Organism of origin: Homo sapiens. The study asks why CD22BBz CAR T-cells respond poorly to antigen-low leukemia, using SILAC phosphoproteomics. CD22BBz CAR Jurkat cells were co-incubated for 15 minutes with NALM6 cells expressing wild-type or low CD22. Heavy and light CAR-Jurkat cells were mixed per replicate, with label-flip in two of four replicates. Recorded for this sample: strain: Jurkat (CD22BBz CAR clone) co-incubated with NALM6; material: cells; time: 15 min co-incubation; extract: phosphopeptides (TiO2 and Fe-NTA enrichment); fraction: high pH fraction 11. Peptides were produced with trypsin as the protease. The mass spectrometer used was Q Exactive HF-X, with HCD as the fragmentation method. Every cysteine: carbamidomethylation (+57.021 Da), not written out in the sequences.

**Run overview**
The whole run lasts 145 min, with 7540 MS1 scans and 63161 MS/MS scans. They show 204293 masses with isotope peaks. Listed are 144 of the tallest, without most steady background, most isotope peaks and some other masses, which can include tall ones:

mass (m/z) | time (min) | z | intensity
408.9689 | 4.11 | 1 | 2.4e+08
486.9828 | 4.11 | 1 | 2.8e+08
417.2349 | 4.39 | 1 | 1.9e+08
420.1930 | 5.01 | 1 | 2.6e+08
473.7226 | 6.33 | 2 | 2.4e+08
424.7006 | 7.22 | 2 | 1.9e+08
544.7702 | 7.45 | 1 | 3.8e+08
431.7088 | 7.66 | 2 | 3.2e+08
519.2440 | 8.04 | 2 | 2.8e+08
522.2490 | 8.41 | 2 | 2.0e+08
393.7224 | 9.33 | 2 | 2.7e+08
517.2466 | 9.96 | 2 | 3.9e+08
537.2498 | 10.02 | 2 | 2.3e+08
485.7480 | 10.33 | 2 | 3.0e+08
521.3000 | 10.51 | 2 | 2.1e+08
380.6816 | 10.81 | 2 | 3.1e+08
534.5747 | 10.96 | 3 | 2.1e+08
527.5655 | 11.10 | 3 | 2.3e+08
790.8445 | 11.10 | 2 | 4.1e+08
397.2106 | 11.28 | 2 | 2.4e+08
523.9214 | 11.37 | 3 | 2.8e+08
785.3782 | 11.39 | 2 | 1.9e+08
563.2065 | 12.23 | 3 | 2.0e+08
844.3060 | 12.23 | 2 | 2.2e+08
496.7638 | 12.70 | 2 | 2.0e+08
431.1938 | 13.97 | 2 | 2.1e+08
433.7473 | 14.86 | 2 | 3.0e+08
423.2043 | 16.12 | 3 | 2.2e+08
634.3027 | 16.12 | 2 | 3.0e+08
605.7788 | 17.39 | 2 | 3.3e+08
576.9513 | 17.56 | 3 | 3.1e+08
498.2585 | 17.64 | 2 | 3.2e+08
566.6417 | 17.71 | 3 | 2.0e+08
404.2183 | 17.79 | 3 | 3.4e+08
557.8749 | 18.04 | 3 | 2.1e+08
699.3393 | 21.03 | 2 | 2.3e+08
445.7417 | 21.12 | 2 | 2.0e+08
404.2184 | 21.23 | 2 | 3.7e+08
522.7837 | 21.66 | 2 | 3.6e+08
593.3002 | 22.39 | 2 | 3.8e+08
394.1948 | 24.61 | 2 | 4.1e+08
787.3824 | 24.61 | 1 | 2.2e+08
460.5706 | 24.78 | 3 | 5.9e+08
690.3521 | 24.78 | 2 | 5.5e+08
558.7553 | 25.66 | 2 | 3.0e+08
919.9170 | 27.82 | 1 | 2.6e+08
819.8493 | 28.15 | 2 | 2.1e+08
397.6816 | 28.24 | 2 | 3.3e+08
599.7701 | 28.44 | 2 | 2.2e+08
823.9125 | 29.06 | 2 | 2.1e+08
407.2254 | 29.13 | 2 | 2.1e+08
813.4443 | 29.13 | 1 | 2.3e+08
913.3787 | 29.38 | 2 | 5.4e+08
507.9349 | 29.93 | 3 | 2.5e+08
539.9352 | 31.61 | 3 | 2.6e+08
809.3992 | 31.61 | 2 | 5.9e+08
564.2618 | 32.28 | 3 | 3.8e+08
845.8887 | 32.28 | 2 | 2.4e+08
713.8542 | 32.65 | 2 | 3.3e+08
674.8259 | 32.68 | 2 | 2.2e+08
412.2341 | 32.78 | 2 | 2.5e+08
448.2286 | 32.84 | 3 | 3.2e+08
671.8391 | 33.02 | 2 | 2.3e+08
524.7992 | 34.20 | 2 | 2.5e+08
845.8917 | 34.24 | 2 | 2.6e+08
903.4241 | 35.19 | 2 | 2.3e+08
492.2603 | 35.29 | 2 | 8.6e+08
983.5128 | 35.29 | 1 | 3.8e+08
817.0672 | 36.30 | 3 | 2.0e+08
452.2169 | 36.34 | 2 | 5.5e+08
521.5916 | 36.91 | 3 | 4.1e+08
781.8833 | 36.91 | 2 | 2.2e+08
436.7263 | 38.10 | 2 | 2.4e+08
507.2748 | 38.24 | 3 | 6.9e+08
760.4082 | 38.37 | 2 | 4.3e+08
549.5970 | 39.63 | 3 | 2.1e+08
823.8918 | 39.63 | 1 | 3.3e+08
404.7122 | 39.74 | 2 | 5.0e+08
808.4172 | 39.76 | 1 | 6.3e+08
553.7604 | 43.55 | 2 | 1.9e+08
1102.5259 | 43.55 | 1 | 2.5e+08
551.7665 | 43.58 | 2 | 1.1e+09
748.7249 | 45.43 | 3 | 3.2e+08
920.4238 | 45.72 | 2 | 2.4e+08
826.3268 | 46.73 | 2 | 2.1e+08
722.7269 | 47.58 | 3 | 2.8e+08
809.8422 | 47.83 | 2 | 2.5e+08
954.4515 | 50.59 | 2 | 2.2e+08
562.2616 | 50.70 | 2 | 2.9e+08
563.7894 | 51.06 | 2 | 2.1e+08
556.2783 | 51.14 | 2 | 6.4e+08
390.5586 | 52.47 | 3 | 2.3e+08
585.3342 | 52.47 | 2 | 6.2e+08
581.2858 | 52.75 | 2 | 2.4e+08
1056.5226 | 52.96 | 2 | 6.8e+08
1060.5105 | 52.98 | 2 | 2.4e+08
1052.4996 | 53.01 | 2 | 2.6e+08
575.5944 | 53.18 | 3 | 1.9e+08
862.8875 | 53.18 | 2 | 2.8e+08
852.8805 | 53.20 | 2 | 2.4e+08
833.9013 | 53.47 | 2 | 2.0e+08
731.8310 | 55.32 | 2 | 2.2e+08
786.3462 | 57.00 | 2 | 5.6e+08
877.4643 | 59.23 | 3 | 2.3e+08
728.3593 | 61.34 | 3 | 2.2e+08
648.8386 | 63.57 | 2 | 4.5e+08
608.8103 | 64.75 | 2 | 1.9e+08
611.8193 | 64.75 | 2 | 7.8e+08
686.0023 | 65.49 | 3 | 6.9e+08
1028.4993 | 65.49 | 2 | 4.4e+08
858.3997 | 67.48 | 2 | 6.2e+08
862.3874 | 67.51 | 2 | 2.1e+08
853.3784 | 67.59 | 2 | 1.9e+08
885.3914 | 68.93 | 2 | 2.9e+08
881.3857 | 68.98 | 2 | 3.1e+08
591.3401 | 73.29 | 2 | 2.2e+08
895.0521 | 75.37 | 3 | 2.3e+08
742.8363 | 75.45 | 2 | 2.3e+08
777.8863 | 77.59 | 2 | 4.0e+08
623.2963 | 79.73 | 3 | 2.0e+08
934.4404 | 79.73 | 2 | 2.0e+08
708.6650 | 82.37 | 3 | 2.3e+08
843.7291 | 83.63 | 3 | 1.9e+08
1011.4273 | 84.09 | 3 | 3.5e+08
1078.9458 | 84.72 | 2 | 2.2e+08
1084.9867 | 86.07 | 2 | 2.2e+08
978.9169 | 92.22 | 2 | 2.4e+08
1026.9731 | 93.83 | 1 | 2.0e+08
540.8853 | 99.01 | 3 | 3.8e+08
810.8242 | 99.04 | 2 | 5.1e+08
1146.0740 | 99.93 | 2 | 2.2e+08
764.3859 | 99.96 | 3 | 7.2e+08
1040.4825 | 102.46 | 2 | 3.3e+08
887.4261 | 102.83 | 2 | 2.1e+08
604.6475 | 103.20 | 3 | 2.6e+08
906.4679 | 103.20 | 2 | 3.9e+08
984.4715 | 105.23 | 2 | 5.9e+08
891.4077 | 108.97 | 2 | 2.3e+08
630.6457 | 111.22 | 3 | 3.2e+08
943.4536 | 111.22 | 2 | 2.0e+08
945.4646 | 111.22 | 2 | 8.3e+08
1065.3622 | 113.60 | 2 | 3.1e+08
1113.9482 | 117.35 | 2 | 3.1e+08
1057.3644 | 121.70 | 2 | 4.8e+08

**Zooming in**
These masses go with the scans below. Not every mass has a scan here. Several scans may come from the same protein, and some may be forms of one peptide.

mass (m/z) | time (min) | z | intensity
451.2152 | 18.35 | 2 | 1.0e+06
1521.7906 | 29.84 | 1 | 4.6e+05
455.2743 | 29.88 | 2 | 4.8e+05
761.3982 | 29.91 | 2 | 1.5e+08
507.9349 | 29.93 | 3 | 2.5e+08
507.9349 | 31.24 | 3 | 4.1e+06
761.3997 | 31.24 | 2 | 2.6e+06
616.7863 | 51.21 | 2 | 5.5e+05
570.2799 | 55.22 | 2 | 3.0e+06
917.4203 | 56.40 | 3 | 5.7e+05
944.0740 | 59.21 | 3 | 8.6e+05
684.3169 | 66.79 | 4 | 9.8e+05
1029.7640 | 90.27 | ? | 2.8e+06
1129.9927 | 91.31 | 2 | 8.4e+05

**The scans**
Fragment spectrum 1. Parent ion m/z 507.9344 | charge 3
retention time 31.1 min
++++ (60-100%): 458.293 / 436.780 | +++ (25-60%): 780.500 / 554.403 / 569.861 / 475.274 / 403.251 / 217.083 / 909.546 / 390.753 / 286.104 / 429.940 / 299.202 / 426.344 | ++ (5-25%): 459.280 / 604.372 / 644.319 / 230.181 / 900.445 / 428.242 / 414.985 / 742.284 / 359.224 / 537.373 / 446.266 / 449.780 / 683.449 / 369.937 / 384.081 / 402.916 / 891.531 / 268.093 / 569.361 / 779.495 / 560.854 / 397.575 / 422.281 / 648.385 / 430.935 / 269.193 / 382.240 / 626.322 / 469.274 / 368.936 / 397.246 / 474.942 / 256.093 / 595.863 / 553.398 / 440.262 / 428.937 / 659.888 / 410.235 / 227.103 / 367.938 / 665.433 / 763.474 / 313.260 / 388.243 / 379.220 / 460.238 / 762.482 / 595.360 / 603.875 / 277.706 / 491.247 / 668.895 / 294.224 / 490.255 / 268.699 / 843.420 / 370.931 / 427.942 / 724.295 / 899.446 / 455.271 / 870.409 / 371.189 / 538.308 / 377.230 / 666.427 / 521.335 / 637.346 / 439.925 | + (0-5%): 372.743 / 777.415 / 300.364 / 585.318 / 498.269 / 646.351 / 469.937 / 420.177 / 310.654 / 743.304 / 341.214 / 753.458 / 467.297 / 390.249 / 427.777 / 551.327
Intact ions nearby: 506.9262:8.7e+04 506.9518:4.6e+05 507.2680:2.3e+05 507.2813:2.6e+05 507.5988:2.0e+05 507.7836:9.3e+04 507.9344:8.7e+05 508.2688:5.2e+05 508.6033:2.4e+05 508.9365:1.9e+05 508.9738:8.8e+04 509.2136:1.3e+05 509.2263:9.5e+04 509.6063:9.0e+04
Best hit: SES[Phospho]PK[Label:2H(4)]EPEQLR[Label:13C(6)]K[Label:2H(4)] 99%
Protein: Heterogeneous nuclear ribonucleoprotein A1 (HNRNPA1, P09651) (or a close relative)
Assigned peaks: y6 780.50; y4 554.40; y9^2 569.86; prec-98^3 475.27; b2 217.08; y7 909.55; y6^2 390.75; b3-98 286.10; y3 426.34; y10-98^2 604.37; b6-98 644.32; internal PK[Label:2H(4)] 230.18; internal PK[Label:2H(4)]E 359.22; y4-17 537.37; y7-18^2 446.27; y5 683.45; b3 384.08; y7-18 891.53; y9-18^2 560.85; y4-17^2 269.19; y6-17^2 382.24; internal EP 227.10; y5-18 665.43; y6-17 763.47; y2 313.26; y6-18 762.48; y4^2 277.71; y11-98^2 668.90; b6-18 724.30; y7^2 455.27; b8-98 870.41; b7-98^2 371.19; y5-17 666.43; y8^2 521.34; b11-98^2 637.35; internal PK[Label:2H(4)]EPE 585.32; b7^2 420.18; internal PK[Label:2H(4)]E-18 341.21

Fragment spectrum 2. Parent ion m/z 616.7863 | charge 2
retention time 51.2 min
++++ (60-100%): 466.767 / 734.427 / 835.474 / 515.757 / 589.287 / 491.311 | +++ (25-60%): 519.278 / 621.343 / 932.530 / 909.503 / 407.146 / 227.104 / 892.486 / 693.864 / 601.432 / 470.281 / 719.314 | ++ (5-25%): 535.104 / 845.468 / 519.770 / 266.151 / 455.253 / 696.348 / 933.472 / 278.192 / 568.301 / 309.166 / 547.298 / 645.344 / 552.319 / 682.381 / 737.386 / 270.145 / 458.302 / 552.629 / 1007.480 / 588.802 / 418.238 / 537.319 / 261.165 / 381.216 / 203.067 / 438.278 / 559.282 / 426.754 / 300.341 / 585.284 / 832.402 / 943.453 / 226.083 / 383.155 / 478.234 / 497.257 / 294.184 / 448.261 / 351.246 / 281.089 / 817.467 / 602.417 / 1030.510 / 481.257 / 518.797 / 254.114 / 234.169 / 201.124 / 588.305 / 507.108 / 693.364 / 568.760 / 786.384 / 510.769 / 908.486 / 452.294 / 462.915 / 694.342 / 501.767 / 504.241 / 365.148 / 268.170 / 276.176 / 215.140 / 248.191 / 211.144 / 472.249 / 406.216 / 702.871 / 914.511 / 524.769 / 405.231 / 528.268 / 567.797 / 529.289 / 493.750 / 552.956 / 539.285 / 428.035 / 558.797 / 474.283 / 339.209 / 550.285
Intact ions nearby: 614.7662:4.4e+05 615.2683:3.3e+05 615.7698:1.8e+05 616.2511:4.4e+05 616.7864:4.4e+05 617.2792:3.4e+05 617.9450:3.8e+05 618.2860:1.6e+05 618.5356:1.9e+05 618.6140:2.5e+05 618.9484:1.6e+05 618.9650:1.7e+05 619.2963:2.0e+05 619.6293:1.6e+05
Best hit: DSPTLS[Phospho]NSGIR[Label:13C(6)] 99%
Protein: Endoplasmic reticulum transmembrane helix translocase (ATP13A1, Q9HD20)
Assigned peaks: y9-98^2 466.77; y7-98 734.43; y8-98 835.47; y9^2 515.76; y6-98 621.34; y9-98 932.53; y6 719.31; y5 552.32; y8-98^2 418.24; b2 203.07; y4 438.28; y7 832.40; b4-18 383.16; y3 351.25; y9 1030.51; prec-98^2 567.80

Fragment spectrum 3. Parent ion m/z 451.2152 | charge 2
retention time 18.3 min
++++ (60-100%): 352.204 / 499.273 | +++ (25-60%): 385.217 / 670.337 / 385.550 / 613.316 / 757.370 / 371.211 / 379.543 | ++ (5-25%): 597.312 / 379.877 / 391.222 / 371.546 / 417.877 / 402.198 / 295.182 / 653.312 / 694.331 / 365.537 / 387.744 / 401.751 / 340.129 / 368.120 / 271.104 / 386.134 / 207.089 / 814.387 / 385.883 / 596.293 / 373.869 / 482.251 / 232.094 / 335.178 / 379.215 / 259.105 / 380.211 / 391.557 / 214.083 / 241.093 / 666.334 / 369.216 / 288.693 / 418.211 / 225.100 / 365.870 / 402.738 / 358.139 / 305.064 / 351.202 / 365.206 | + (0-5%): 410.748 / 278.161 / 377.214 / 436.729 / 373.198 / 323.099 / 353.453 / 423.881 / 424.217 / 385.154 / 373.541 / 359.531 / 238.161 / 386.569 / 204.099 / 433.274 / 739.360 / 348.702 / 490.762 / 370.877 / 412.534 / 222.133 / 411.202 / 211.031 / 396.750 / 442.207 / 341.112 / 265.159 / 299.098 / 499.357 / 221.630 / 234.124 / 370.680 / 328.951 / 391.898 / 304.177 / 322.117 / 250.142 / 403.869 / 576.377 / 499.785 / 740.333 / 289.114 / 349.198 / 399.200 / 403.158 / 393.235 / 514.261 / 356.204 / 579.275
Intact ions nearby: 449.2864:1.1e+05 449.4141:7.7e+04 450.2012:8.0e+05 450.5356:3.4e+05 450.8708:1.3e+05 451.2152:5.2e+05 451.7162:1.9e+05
Best hit: SGSGNFGGGR[Label:13C(6)] 99%
Protein: Heterogeneous nuclear ribonucleoprotein A1 (HNRNPA1, P09651) (or a close relative)
Assigned peaks: y4 352.20; y5 499.27; y7 670.34; y6 613.32; y8 757.37; y3 295.18; y7-17 653.31; b4-18 271.10; b5-17 386.13; y9 814.39; y6-17 596.29; y5-17 482.25; b3 232.09; y4-17 335.18; internal SGN 259.11; b3-18 214.08; internal SGN-18 241.09; y2 238.16; a3 204.10; y8-18 739.36; prec-18^2 442.21; y5^2 250.14; b4 289.11; b5 403.16

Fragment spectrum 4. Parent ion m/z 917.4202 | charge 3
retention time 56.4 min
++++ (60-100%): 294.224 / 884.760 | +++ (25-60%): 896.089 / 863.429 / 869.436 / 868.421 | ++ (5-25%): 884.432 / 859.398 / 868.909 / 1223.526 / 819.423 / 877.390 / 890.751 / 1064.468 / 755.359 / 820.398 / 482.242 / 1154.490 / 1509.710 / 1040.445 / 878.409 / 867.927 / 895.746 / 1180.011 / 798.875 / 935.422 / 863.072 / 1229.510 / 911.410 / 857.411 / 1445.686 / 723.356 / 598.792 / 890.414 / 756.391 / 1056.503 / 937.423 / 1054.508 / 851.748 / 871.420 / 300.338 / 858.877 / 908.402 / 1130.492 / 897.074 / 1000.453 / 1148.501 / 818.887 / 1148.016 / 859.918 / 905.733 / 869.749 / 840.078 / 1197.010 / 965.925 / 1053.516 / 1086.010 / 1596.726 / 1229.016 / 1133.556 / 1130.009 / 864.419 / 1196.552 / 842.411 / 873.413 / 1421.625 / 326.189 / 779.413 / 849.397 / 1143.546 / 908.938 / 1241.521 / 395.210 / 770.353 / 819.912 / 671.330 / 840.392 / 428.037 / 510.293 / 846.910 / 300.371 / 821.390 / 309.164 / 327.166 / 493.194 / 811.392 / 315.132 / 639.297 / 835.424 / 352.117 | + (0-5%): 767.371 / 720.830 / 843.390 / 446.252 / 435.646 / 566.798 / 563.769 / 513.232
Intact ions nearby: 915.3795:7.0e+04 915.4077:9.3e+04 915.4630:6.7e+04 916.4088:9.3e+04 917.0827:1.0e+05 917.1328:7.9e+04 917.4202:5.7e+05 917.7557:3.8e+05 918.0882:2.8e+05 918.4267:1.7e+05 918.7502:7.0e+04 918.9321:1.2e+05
Best hit: YR[Label:13C(6)]SS[Phospho]PTVYNSPTDK[Label:2H(4)]EDYM[Oxidation]TDLR[Label:13C(6)] 65%; alternatively YR[Label:13C(6)]S[Phospho]SPTVYNSPTDK[Label:2H(4)]EDYM[Oxidation]TDLR[Label:13C(6)] 30%
Protein: Transmembrane protein 209 (TMEM209, Q96SK2)
Assigned peaks (top candidate): y2 294.22; prec-98^3 884.76; b10-18 1223.53; b7 877.39; y8 1064.47; y12^2 755.36; y6 820.40; b4-98 482.24; b9 1154.49; y12 1509.71; b8 1040.45; b20-98^2 1180.01; y13^2 798.88; y7 935.42; b20^2 13C 1229.51; prec-18^3 911.41; y12-64^2 723.36; y9^2 598.79; y6-64 756.39; b9-98 1056.50; y15^2 937.42; y7-64 871.42; b15^2 908.40; b16^2 965.93; y18^2 1086.01; y13 1596.73; b20^2 1229.02; b12-18 1421.63; b2 326.19; b7-98 779.41; a7 849.40; b10-98 1143.55; b10 1241.52; b3-18 395.21; b12-98^2 671.33; y4 510.29; b2-17 309.16; internal PTDK[Label:2H(4)] 446.25; y9-64^2 566.80

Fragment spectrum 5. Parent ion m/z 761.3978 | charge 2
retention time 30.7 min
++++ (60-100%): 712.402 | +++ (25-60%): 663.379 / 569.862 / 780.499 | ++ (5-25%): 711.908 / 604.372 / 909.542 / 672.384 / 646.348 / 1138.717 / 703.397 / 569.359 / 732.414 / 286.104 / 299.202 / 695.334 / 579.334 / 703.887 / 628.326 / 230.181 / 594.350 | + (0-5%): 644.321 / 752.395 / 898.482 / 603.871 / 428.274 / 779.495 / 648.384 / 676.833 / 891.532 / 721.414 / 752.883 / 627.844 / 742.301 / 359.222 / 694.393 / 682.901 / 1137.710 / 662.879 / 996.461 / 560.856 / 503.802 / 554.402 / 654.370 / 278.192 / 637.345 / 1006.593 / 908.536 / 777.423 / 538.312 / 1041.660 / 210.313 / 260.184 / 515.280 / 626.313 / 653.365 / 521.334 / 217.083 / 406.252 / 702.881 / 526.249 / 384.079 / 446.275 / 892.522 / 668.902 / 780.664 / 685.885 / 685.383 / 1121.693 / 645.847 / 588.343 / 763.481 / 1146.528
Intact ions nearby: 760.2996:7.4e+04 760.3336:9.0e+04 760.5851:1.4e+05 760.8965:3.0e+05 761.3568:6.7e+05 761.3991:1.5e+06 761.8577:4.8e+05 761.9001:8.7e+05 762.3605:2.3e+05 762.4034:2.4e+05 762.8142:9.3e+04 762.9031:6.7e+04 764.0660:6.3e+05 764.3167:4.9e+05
Same neutral mass as scan 1, in a different charge state and at about the same time. Shared peaks include that scan's b2, b3, y4, y6, y7, y8^2 and y9^2.
Best hit: SES[Phospho]PK[Label:2H(4)]EPEQLR[Label:13C(6)]K[Label:2H(4)] 99%
Protein: Heterogeneous nuclear ribonucleoprotein A1 (HNRNPA1, P09651) (or a close relative)
Assigned peaks: prec-98^2 712.40; y9^2 569.86; y6 780.50; y10-98^2 604.37; y7 909.54; y9 1138.72; b3-98 286.10; internal PK[Label:2H(4)] 230.18; b6-98 644.32; prec-18^2 752.40; y7-18 891.53; prec-17^2 752.88; b6 742.30; internal PK[Label:2H(4)]E 359.22; y9-18^2 560.86; y4 554.40; b11-98^2 637.35; y8 1041.66; b5-98 515.28; y10^2 653.37; y8^2 521.33; b2 217.08; b3 384.08; y7-18^2 446.28; y7-17 892.52; y11-98^2 668.90; y9-17 1121.69; y6-17 763.48

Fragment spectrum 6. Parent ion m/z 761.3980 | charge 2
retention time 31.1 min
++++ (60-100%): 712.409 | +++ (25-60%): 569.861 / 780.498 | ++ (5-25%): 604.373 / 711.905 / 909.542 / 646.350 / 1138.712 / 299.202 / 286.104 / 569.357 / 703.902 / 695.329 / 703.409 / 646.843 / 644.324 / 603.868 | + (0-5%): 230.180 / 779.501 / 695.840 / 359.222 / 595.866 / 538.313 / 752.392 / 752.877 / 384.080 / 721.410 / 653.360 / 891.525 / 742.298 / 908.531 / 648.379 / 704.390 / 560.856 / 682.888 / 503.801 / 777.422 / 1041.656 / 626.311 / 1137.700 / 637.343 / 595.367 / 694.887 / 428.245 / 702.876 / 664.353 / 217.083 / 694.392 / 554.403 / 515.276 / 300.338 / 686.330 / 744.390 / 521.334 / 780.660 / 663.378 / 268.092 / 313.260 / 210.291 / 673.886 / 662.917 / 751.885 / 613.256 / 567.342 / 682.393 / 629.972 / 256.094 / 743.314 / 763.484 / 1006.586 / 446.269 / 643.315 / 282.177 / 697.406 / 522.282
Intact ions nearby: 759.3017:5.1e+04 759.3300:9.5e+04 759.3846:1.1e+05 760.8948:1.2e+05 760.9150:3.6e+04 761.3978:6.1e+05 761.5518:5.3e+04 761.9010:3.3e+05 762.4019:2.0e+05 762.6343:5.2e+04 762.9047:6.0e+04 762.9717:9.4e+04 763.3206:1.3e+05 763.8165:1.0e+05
The same neutral mass as scan 1, in a different charge state and at about the same time. The peaks in common include that scan's b2, b3, y2, y4, y6, y7, y8^2 and y9^2.
Best hit: SES[Phospho]PK[Label:2H(4)]EPEQLR[Label:13C(6)]K[Label:2H(4)] 99%
Protein: Heterogeneous nuclear ribonucleoprotein A1 (HNRNPA1, P09651) (or a close relative)
Assigned peaks: prec-98^2 712.41; y9^2 569.86; y6 780.50; y10-98^2 604.37; y7 909.54; y9 1138.71; b3-98 286.10; b6-98 644.32; internal PK[Label:2H(4)] 230.18; internal PK[Label:2H(4)]E 359.22; prec-18^2 752.39; prec-17^2 752.88; b3 384.08; y10^2 653.36; y7-18 891.53; b6 742.30; y9-18^2 560.86; y8 1041.66; b11-98^2 637.34; b2 217.08; y4 554.40; b5-98 515.28; b11^2 686.33; y8^2 521.33; y2 313.26; b5 613.26; y7-18^2 446.27

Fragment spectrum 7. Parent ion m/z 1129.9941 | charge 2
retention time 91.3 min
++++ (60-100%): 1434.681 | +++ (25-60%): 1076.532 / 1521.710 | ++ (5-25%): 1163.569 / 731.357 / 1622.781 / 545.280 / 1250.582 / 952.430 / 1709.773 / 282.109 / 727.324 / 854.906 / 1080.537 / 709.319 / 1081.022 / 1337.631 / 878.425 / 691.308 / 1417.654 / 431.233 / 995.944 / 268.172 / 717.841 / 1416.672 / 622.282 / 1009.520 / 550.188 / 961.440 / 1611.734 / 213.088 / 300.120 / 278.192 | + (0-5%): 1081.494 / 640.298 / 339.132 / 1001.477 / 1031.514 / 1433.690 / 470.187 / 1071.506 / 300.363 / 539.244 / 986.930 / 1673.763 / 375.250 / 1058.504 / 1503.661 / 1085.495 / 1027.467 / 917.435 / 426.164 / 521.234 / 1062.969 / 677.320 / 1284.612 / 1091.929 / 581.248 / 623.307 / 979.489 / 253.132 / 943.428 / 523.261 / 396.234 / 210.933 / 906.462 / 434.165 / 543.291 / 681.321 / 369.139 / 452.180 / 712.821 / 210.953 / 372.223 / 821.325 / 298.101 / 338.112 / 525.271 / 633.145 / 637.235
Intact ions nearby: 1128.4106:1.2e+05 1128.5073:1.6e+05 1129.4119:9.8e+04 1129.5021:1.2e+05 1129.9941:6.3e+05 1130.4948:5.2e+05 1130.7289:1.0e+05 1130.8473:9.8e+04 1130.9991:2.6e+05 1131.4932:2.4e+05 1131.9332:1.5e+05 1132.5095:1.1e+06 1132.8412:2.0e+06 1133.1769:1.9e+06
Best hit: LGS[Phospho]PDSTSPSSSPTFWNYSR[Label:13C(6)] 99%
Protein: Transmembrane protein 209 (TMEM209, Q96SK2)
Assigned peaks: y12 1434.68; y8 1076.53; y13 1521.71; y9 1163.57; y5 731.36; y14 1622.78; y4 545.28; y10 1250.58; y17-18^2 952.43; y15 1709.77; internal PDS-18 282.11; b8-98 727.32; y12-17^2 709.32; y11 1337.63; y6 878.43; y12-17 1417.65; y3 431.23; y18-98^2 995.94; y2 268.17; y12^2 717.84; y12-18 1416.67; b5 550.19; y17^2 961.44; internal PD 213.09; internal PDS 300.12; b7-98 640.30; b6-98 539.24; y8-18 1058.50; b12-98 1085.50; y7 979.49; b3 338.11; b6 637.24

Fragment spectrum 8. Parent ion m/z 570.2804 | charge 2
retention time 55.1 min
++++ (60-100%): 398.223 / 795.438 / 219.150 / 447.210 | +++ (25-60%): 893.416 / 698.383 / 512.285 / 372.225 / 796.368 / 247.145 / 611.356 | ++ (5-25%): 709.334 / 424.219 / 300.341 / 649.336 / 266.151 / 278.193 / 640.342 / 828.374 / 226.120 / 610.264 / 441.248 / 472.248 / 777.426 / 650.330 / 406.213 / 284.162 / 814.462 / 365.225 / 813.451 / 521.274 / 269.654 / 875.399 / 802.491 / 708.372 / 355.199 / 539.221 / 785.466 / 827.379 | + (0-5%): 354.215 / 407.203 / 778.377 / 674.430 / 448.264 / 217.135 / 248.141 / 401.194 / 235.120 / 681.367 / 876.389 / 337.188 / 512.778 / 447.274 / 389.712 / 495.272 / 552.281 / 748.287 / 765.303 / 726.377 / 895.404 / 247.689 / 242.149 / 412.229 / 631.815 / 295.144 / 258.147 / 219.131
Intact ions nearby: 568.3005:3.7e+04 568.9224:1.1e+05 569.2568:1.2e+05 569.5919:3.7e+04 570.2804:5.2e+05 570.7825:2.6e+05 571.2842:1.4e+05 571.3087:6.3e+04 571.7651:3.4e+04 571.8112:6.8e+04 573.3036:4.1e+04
Best hit: VFPSVAS[Phospho]PQK 99%
Protein: Hemogen (HEMGN, Q9BXL5)
Assigned peaks: y8-98^2 398.22; y8-98 795.44; a2 219.15; y8^2 447.21; y8 893.42; y7-98 698.38; b5-18 512.29; y3 372.23; y7 796.37; b2 247.15; y6-98 611.36; y6 709.33; internal PSV-18 266.15; internal PQ 226.12; y5 610.26; y4-98 441.25; internal PSV 284.16; y8-18 875.40; y3-17 355.20; y4 539.22; y3-18 354.22; y8-17 876.39; y2-17 258.15

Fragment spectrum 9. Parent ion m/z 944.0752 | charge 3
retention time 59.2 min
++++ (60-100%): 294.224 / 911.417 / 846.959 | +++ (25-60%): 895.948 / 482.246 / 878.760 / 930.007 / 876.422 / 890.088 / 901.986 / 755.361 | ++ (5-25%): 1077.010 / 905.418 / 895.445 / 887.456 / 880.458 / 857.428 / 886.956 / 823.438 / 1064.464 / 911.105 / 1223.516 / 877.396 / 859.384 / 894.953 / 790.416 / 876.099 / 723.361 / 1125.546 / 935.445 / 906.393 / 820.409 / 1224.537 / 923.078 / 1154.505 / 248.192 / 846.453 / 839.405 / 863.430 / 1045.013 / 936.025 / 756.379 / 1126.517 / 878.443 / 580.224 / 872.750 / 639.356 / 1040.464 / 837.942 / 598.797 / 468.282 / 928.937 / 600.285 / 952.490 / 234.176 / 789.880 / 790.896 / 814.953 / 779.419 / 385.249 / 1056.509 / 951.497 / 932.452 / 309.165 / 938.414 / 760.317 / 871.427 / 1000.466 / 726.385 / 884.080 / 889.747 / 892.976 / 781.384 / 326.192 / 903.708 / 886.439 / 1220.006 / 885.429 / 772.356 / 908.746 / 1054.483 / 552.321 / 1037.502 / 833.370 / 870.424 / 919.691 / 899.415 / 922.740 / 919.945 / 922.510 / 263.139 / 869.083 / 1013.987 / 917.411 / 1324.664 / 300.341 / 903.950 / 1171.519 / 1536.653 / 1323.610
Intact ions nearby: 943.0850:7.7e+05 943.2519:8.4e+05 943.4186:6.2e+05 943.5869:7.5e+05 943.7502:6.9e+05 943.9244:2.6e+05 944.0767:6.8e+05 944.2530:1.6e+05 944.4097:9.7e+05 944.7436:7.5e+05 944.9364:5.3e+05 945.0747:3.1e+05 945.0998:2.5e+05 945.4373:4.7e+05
Best hit: YR[Label:13C(6)]SS[Phospho]PTVYNS[Phospho]PTDK[Label:2H(4)]EDYM[Oxidation]TDLR[Label:13C(6)] 80%; alternatively YR[Label:13C(6)]S[Phospho]SPTVYNS[Phospho]PTDK[Label:2H(4)]EDYM[Oxidation]TDLR[Label:13C(6)] 15%
Protein: Transmembrane protein 209 (TMEM209, Q96SK2)
Assigned peaks (top candidate): y2 294.22; prec-98^3 911.42; b4-98 482.25; y12^2 755.36; y18-98^2 1077.01; y8 1064.46; b10-98 1223.52; b7 877.40; b7-18 859.38; y12-64^2 723.36; y6 820.41; prec-64^3 13C 923.08; b9 1154.51; b4 580.22; b8 1040.46; y9^2 598.80; y13-98^2 789.88; b7-98 779.42; b9-98 1056.51; b2-17 309.17; prec-17^3 938.41; b12^2 760.32; y7-64 871.43; y8-64 1000.47; b2 326.19; b20-98^2 1220.01; b15-98^2 899.42; prec-64^3 922.74; y7-18 917.41; b13-98 1536.65

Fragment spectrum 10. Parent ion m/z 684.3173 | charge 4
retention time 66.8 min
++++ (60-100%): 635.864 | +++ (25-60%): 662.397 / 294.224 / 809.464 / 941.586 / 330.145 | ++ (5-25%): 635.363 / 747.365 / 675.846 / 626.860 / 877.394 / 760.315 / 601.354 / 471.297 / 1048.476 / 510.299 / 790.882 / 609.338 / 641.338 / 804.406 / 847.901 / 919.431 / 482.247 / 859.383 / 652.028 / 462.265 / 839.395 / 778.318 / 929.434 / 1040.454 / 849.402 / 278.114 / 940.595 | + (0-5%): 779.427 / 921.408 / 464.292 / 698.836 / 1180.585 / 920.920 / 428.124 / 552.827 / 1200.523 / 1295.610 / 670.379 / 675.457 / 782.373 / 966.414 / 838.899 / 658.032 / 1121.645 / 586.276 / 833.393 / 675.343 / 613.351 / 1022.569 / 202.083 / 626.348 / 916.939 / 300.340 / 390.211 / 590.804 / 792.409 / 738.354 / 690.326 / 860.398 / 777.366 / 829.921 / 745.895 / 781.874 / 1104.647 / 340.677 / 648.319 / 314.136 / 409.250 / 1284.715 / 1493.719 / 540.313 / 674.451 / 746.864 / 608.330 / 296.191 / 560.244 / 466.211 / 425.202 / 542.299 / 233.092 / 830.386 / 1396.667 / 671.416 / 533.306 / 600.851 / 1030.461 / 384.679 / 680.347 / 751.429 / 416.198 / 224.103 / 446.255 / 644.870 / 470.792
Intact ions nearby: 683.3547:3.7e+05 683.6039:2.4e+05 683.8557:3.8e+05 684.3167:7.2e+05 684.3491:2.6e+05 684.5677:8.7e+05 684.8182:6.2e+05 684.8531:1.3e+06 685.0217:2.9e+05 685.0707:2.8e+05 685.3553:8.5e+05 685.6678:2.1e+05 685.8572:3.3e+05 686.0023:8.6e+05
Best hit: YR[Label:13C(6)]SS[Phospho]PTVYNSPTDK[Label:2H(4)]EDYMTDLR[Label:13C(6)] 80%; alternatively YR[Label:13C(6)]S[Phospho]SPTVYNSPTDK[Label:2H(4)]EDYMTDLR[Label:13C(6)] 20%
Protein: Transmembrane protein 209 (TMEM209, Q96SK2)
Assigned peaks (top candidate): y2 294.22; y12^2 747.37; b7 877.39; b6-18 760.32; y8 1048.48; y4 510.30; y13^2 790.88; y5 641.34; y6 804.41; y14^2 847.90; y7 919.43; b4-98 482.25; b7-18 859.38; y14-17^2 839.40; b6 778.32; y15^2 929.43; b8 1040.45; a7 849.40; y11^2 698.84; y9 1180.59; y15-17^2 920.92; y10 1295.61; y13-17^2 782.37; y14-18^2 838.90; b16-98^2 916.94; b7-98^2 390.21; y9^2 590.80; y12-18^2 738.35; y11-17^2 690.33; y13-18^2 781.87; b6-98^2 340.68; y10^2 648.32; internal PTD 314.14; y3 409.25; y12 1493.72; y11 1396.67; y8-18 1030.46; b6-98 680.35; internal PTDK[Label:2H(4)] 446.26

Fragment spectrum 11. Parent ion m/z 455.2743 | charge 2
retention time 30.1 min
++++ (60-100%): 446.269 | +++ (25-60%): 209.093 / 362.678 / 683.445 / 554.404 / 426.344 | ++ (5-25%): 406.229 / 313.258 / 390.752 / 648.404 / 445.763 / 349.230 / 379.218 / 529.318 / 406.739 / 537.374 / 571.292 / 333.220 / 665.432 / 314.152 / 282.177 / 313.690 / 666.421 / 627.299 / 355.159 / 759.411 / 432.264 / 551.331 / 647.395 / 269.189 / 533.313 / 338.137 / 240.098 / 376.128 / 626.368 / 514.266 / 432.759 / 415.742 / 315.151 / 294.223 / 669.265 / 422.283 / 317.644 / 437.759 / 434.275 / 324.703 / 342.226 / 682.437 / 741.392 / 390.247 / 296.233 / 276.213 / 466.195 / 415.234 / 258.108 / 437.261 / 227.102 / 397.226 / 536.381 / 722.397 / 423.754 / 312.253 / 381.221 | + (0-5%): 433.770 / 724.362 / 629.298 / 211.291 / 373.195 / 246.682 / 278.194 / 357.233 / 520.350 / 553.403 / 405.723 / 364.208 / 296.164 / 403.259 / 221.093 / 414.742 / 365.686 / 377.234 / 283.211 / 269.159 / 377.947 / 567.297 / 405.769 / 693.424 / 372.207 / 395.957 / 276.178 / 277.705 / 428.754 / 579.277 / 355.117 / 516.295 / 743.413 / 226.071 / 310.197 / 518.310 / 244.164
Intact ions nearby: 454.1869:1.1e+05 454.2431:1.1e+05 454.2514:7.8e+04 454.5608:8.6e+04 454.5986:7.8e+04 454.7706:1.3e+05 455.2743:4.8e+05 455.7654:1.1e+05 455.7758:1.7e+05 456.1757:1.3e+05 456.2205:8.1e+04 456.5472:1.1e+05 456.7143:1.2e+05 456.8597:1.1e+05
Compared with scan 1, the neutral mass is about 612.25 Da lighter. Shared peaks include that scan's y2, y3, y4, y4^2, y5 and y6^2.
Best hit: EPEQLR[Label:13C(6)]K[Label:2H(4)] 99%
Protein: Heterogeneous nuclear ribonucleoprotein A1 (HNRNPA1, P09651) (or a close relative)
Assigned peaks: prec-18^2 446.27; b2-18 209.09; y5 683.45; y4 554.40; y3 426.34; y2 313.26; y6^2 390.75; y4-17 537.37; y5-18^2 333.22; y5-18 665.43; y5-17 666.42; internal PEQ 355.16; b6 759.41; y4-17^2 269.19; internal EQLR[Label:13C(6)] 533.31; b3-18 338.14; internal EQ-18 240.10; y5^2 342.23; b6-18 741.39; y2-17 296.23; internal LR[Label:13C(6)] 276.21; b4-18 466.20; internal EQ 258.11; b2 227.10; y4^2 277.71; b5-18 579.28

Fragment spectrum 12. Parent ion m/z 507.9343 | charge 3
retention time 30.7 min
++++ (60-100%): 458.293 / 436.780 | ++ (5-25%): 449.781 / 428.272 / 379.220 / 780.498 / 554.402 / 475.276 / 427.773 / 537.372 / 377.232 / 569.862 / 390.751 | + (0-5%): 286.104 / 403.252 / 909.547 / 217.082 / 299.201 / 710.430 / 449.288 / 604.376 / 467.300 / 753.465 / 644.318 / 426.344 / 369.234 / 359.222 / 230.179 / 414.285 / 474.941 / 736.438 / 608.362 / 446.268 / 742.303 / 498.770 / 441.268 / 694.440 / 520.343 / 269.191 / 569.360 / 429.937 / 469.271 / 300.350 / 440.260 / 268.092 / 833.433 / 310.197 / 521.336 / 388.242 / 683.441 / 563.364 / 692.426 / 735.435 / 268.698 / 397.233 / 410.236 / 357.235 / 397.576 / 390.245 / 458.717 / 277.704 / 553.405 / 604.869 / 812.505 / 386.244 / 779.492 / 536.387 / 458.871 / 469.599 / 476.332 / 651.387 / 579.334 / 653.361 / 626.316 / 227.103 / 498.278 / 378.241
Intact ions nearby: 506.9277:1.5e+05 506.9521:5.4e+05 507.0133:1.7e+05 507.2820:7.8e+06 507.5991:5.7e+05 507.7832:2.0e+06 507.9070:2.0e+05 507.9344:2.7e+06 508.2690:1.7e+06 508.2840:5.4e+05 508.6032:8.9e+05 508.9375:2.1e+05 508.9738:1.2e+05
The same neutral mass as scan 5, in a different charge state and at about the same time. Recurring here: that scan's b2, b6, y4, y6, y7, y8^2, y9^2 and y10^2.
Best hit: SES[Phospho]PK[Label:2H(4)]EPEQLR[Label:13C(6)]K[Label:2H(4)] 99%
Protein: Heterogeneous nuclear ribonucleoprotein A1 (HNRNPA1, P09651) (or a close relative)
Assigned peaks: y6 780.50; y4 554.40; prec-98^3 475.28; y4-17 537.37; y9^2 569.86; y6^2 390.75; b3-98 286.10; y7 909.55; b2 217.08; y10-98^2 604.38; b6-98 644.32; y3 426.34; y7-18^2 446.27; b6 742.30; y4-17^2 269.19; y8^2 521.34; y5 683.44; y4^2 277.70; y10^2 653.36

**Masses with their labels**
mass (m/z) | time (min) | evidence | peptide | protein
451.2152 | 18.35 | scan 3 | SGSGNFGGGR[Label:13C(6)] | HNRNPA1 (or a close relative)
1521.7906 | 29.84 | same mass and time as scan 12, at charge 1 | SES[Phospho]PK[Label:2H(4)]EPEQLR[Label:13C(6)]K[Label:2H(4)] | HNRNPA1 (or a close relative)
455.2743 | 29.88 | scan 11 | EPEQLR[Label:13C(6)]K[Label:2H(4)] | HNRNPA1 (or a close relative)
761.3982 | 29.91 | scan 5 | SES[Phospho]PK[Label:2H(4)]EPEQLR[Label:13C(6)]K[Label:2H(4)] | HNRNPA1 (or a close relative)
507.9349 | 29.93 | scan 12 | SES[Phospho]PK[Label:2H(4)]EPEQLR[Label:13C(6)]K[Label:2H(4)] | HNRNPA1 (or a close relative)
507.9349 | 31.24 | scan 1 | SES[Phospho]PK[Label:2H(4)]EPEQLR[Label:13C(6)]K[Label:2H(4)] | HNRNPA1 (or a close relative)
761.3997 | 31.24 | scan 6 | SES[Phospho]PK[Label:2H(4)]EPEQLR[Label:13C(6)]K[Label:2H(4)] | HNRNPA1 (or a close relative)
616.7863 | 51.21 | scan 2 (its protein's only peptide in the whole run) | DSPTLS[Phospho]NSGIR[Label:13C(6)] | ATP13A1 (rests on one peptide)
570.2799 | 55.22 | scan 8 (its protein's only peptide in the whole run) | VFPSVAS[Phospho]PQK | HEMGN (rests on one peptide)
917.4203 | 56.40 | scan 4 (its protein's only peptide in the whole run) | YR[Label:13C(6)]SS[Phospho]PTVYNSPTDK[Label:2H(4)]EDYM[Oxidation]TDLR[Label:13C(6)] (site uncertain) | TMEM209 (rests on one peptide)
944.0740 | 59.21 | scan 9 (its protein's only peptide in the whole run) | YR[Label:13C(6)]SS[Phospho]PTVYNS[Phospho]PTDK[Label:2H(4)]EDYM[Oxidation]TDLR[Label:13C(6)] (site uncertain) | TMEM209 (rests on one peptide)
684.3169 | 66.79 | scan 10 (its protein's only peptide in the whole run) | YR[Label:13C(6)]SS[Phospho]PTVYNSPTDK[Label:2H(4)]EDYMTDLR[Label:13C(6)] (site uncertain) | TMEM209 (rests on one peptide)
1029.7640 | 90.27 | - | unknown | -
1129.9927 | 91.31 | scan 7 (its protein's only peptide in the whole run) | LGS[Phospho]PDSTSPSSSPTFWNYSR[Label:13C(6)] | TMEM209 (rests on one peptide)

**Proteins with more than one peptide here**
- Scans 1, 3, 5, 6, 11 and 12: 3 peptides of Heterogeneous nuclear ribonucleoprotein A1 (HNRNPA1, P09651). These scans cover residues 4-15 and 197-206 of its 372 residues. Each could also come from a close relative.
- Scans 4, 7, 9 and 10: 2 peptides of Transmembrane protein 209 (TMEM209, Q96SK2). These scans cover residues 219-240 and 258-277 of its 561 residues.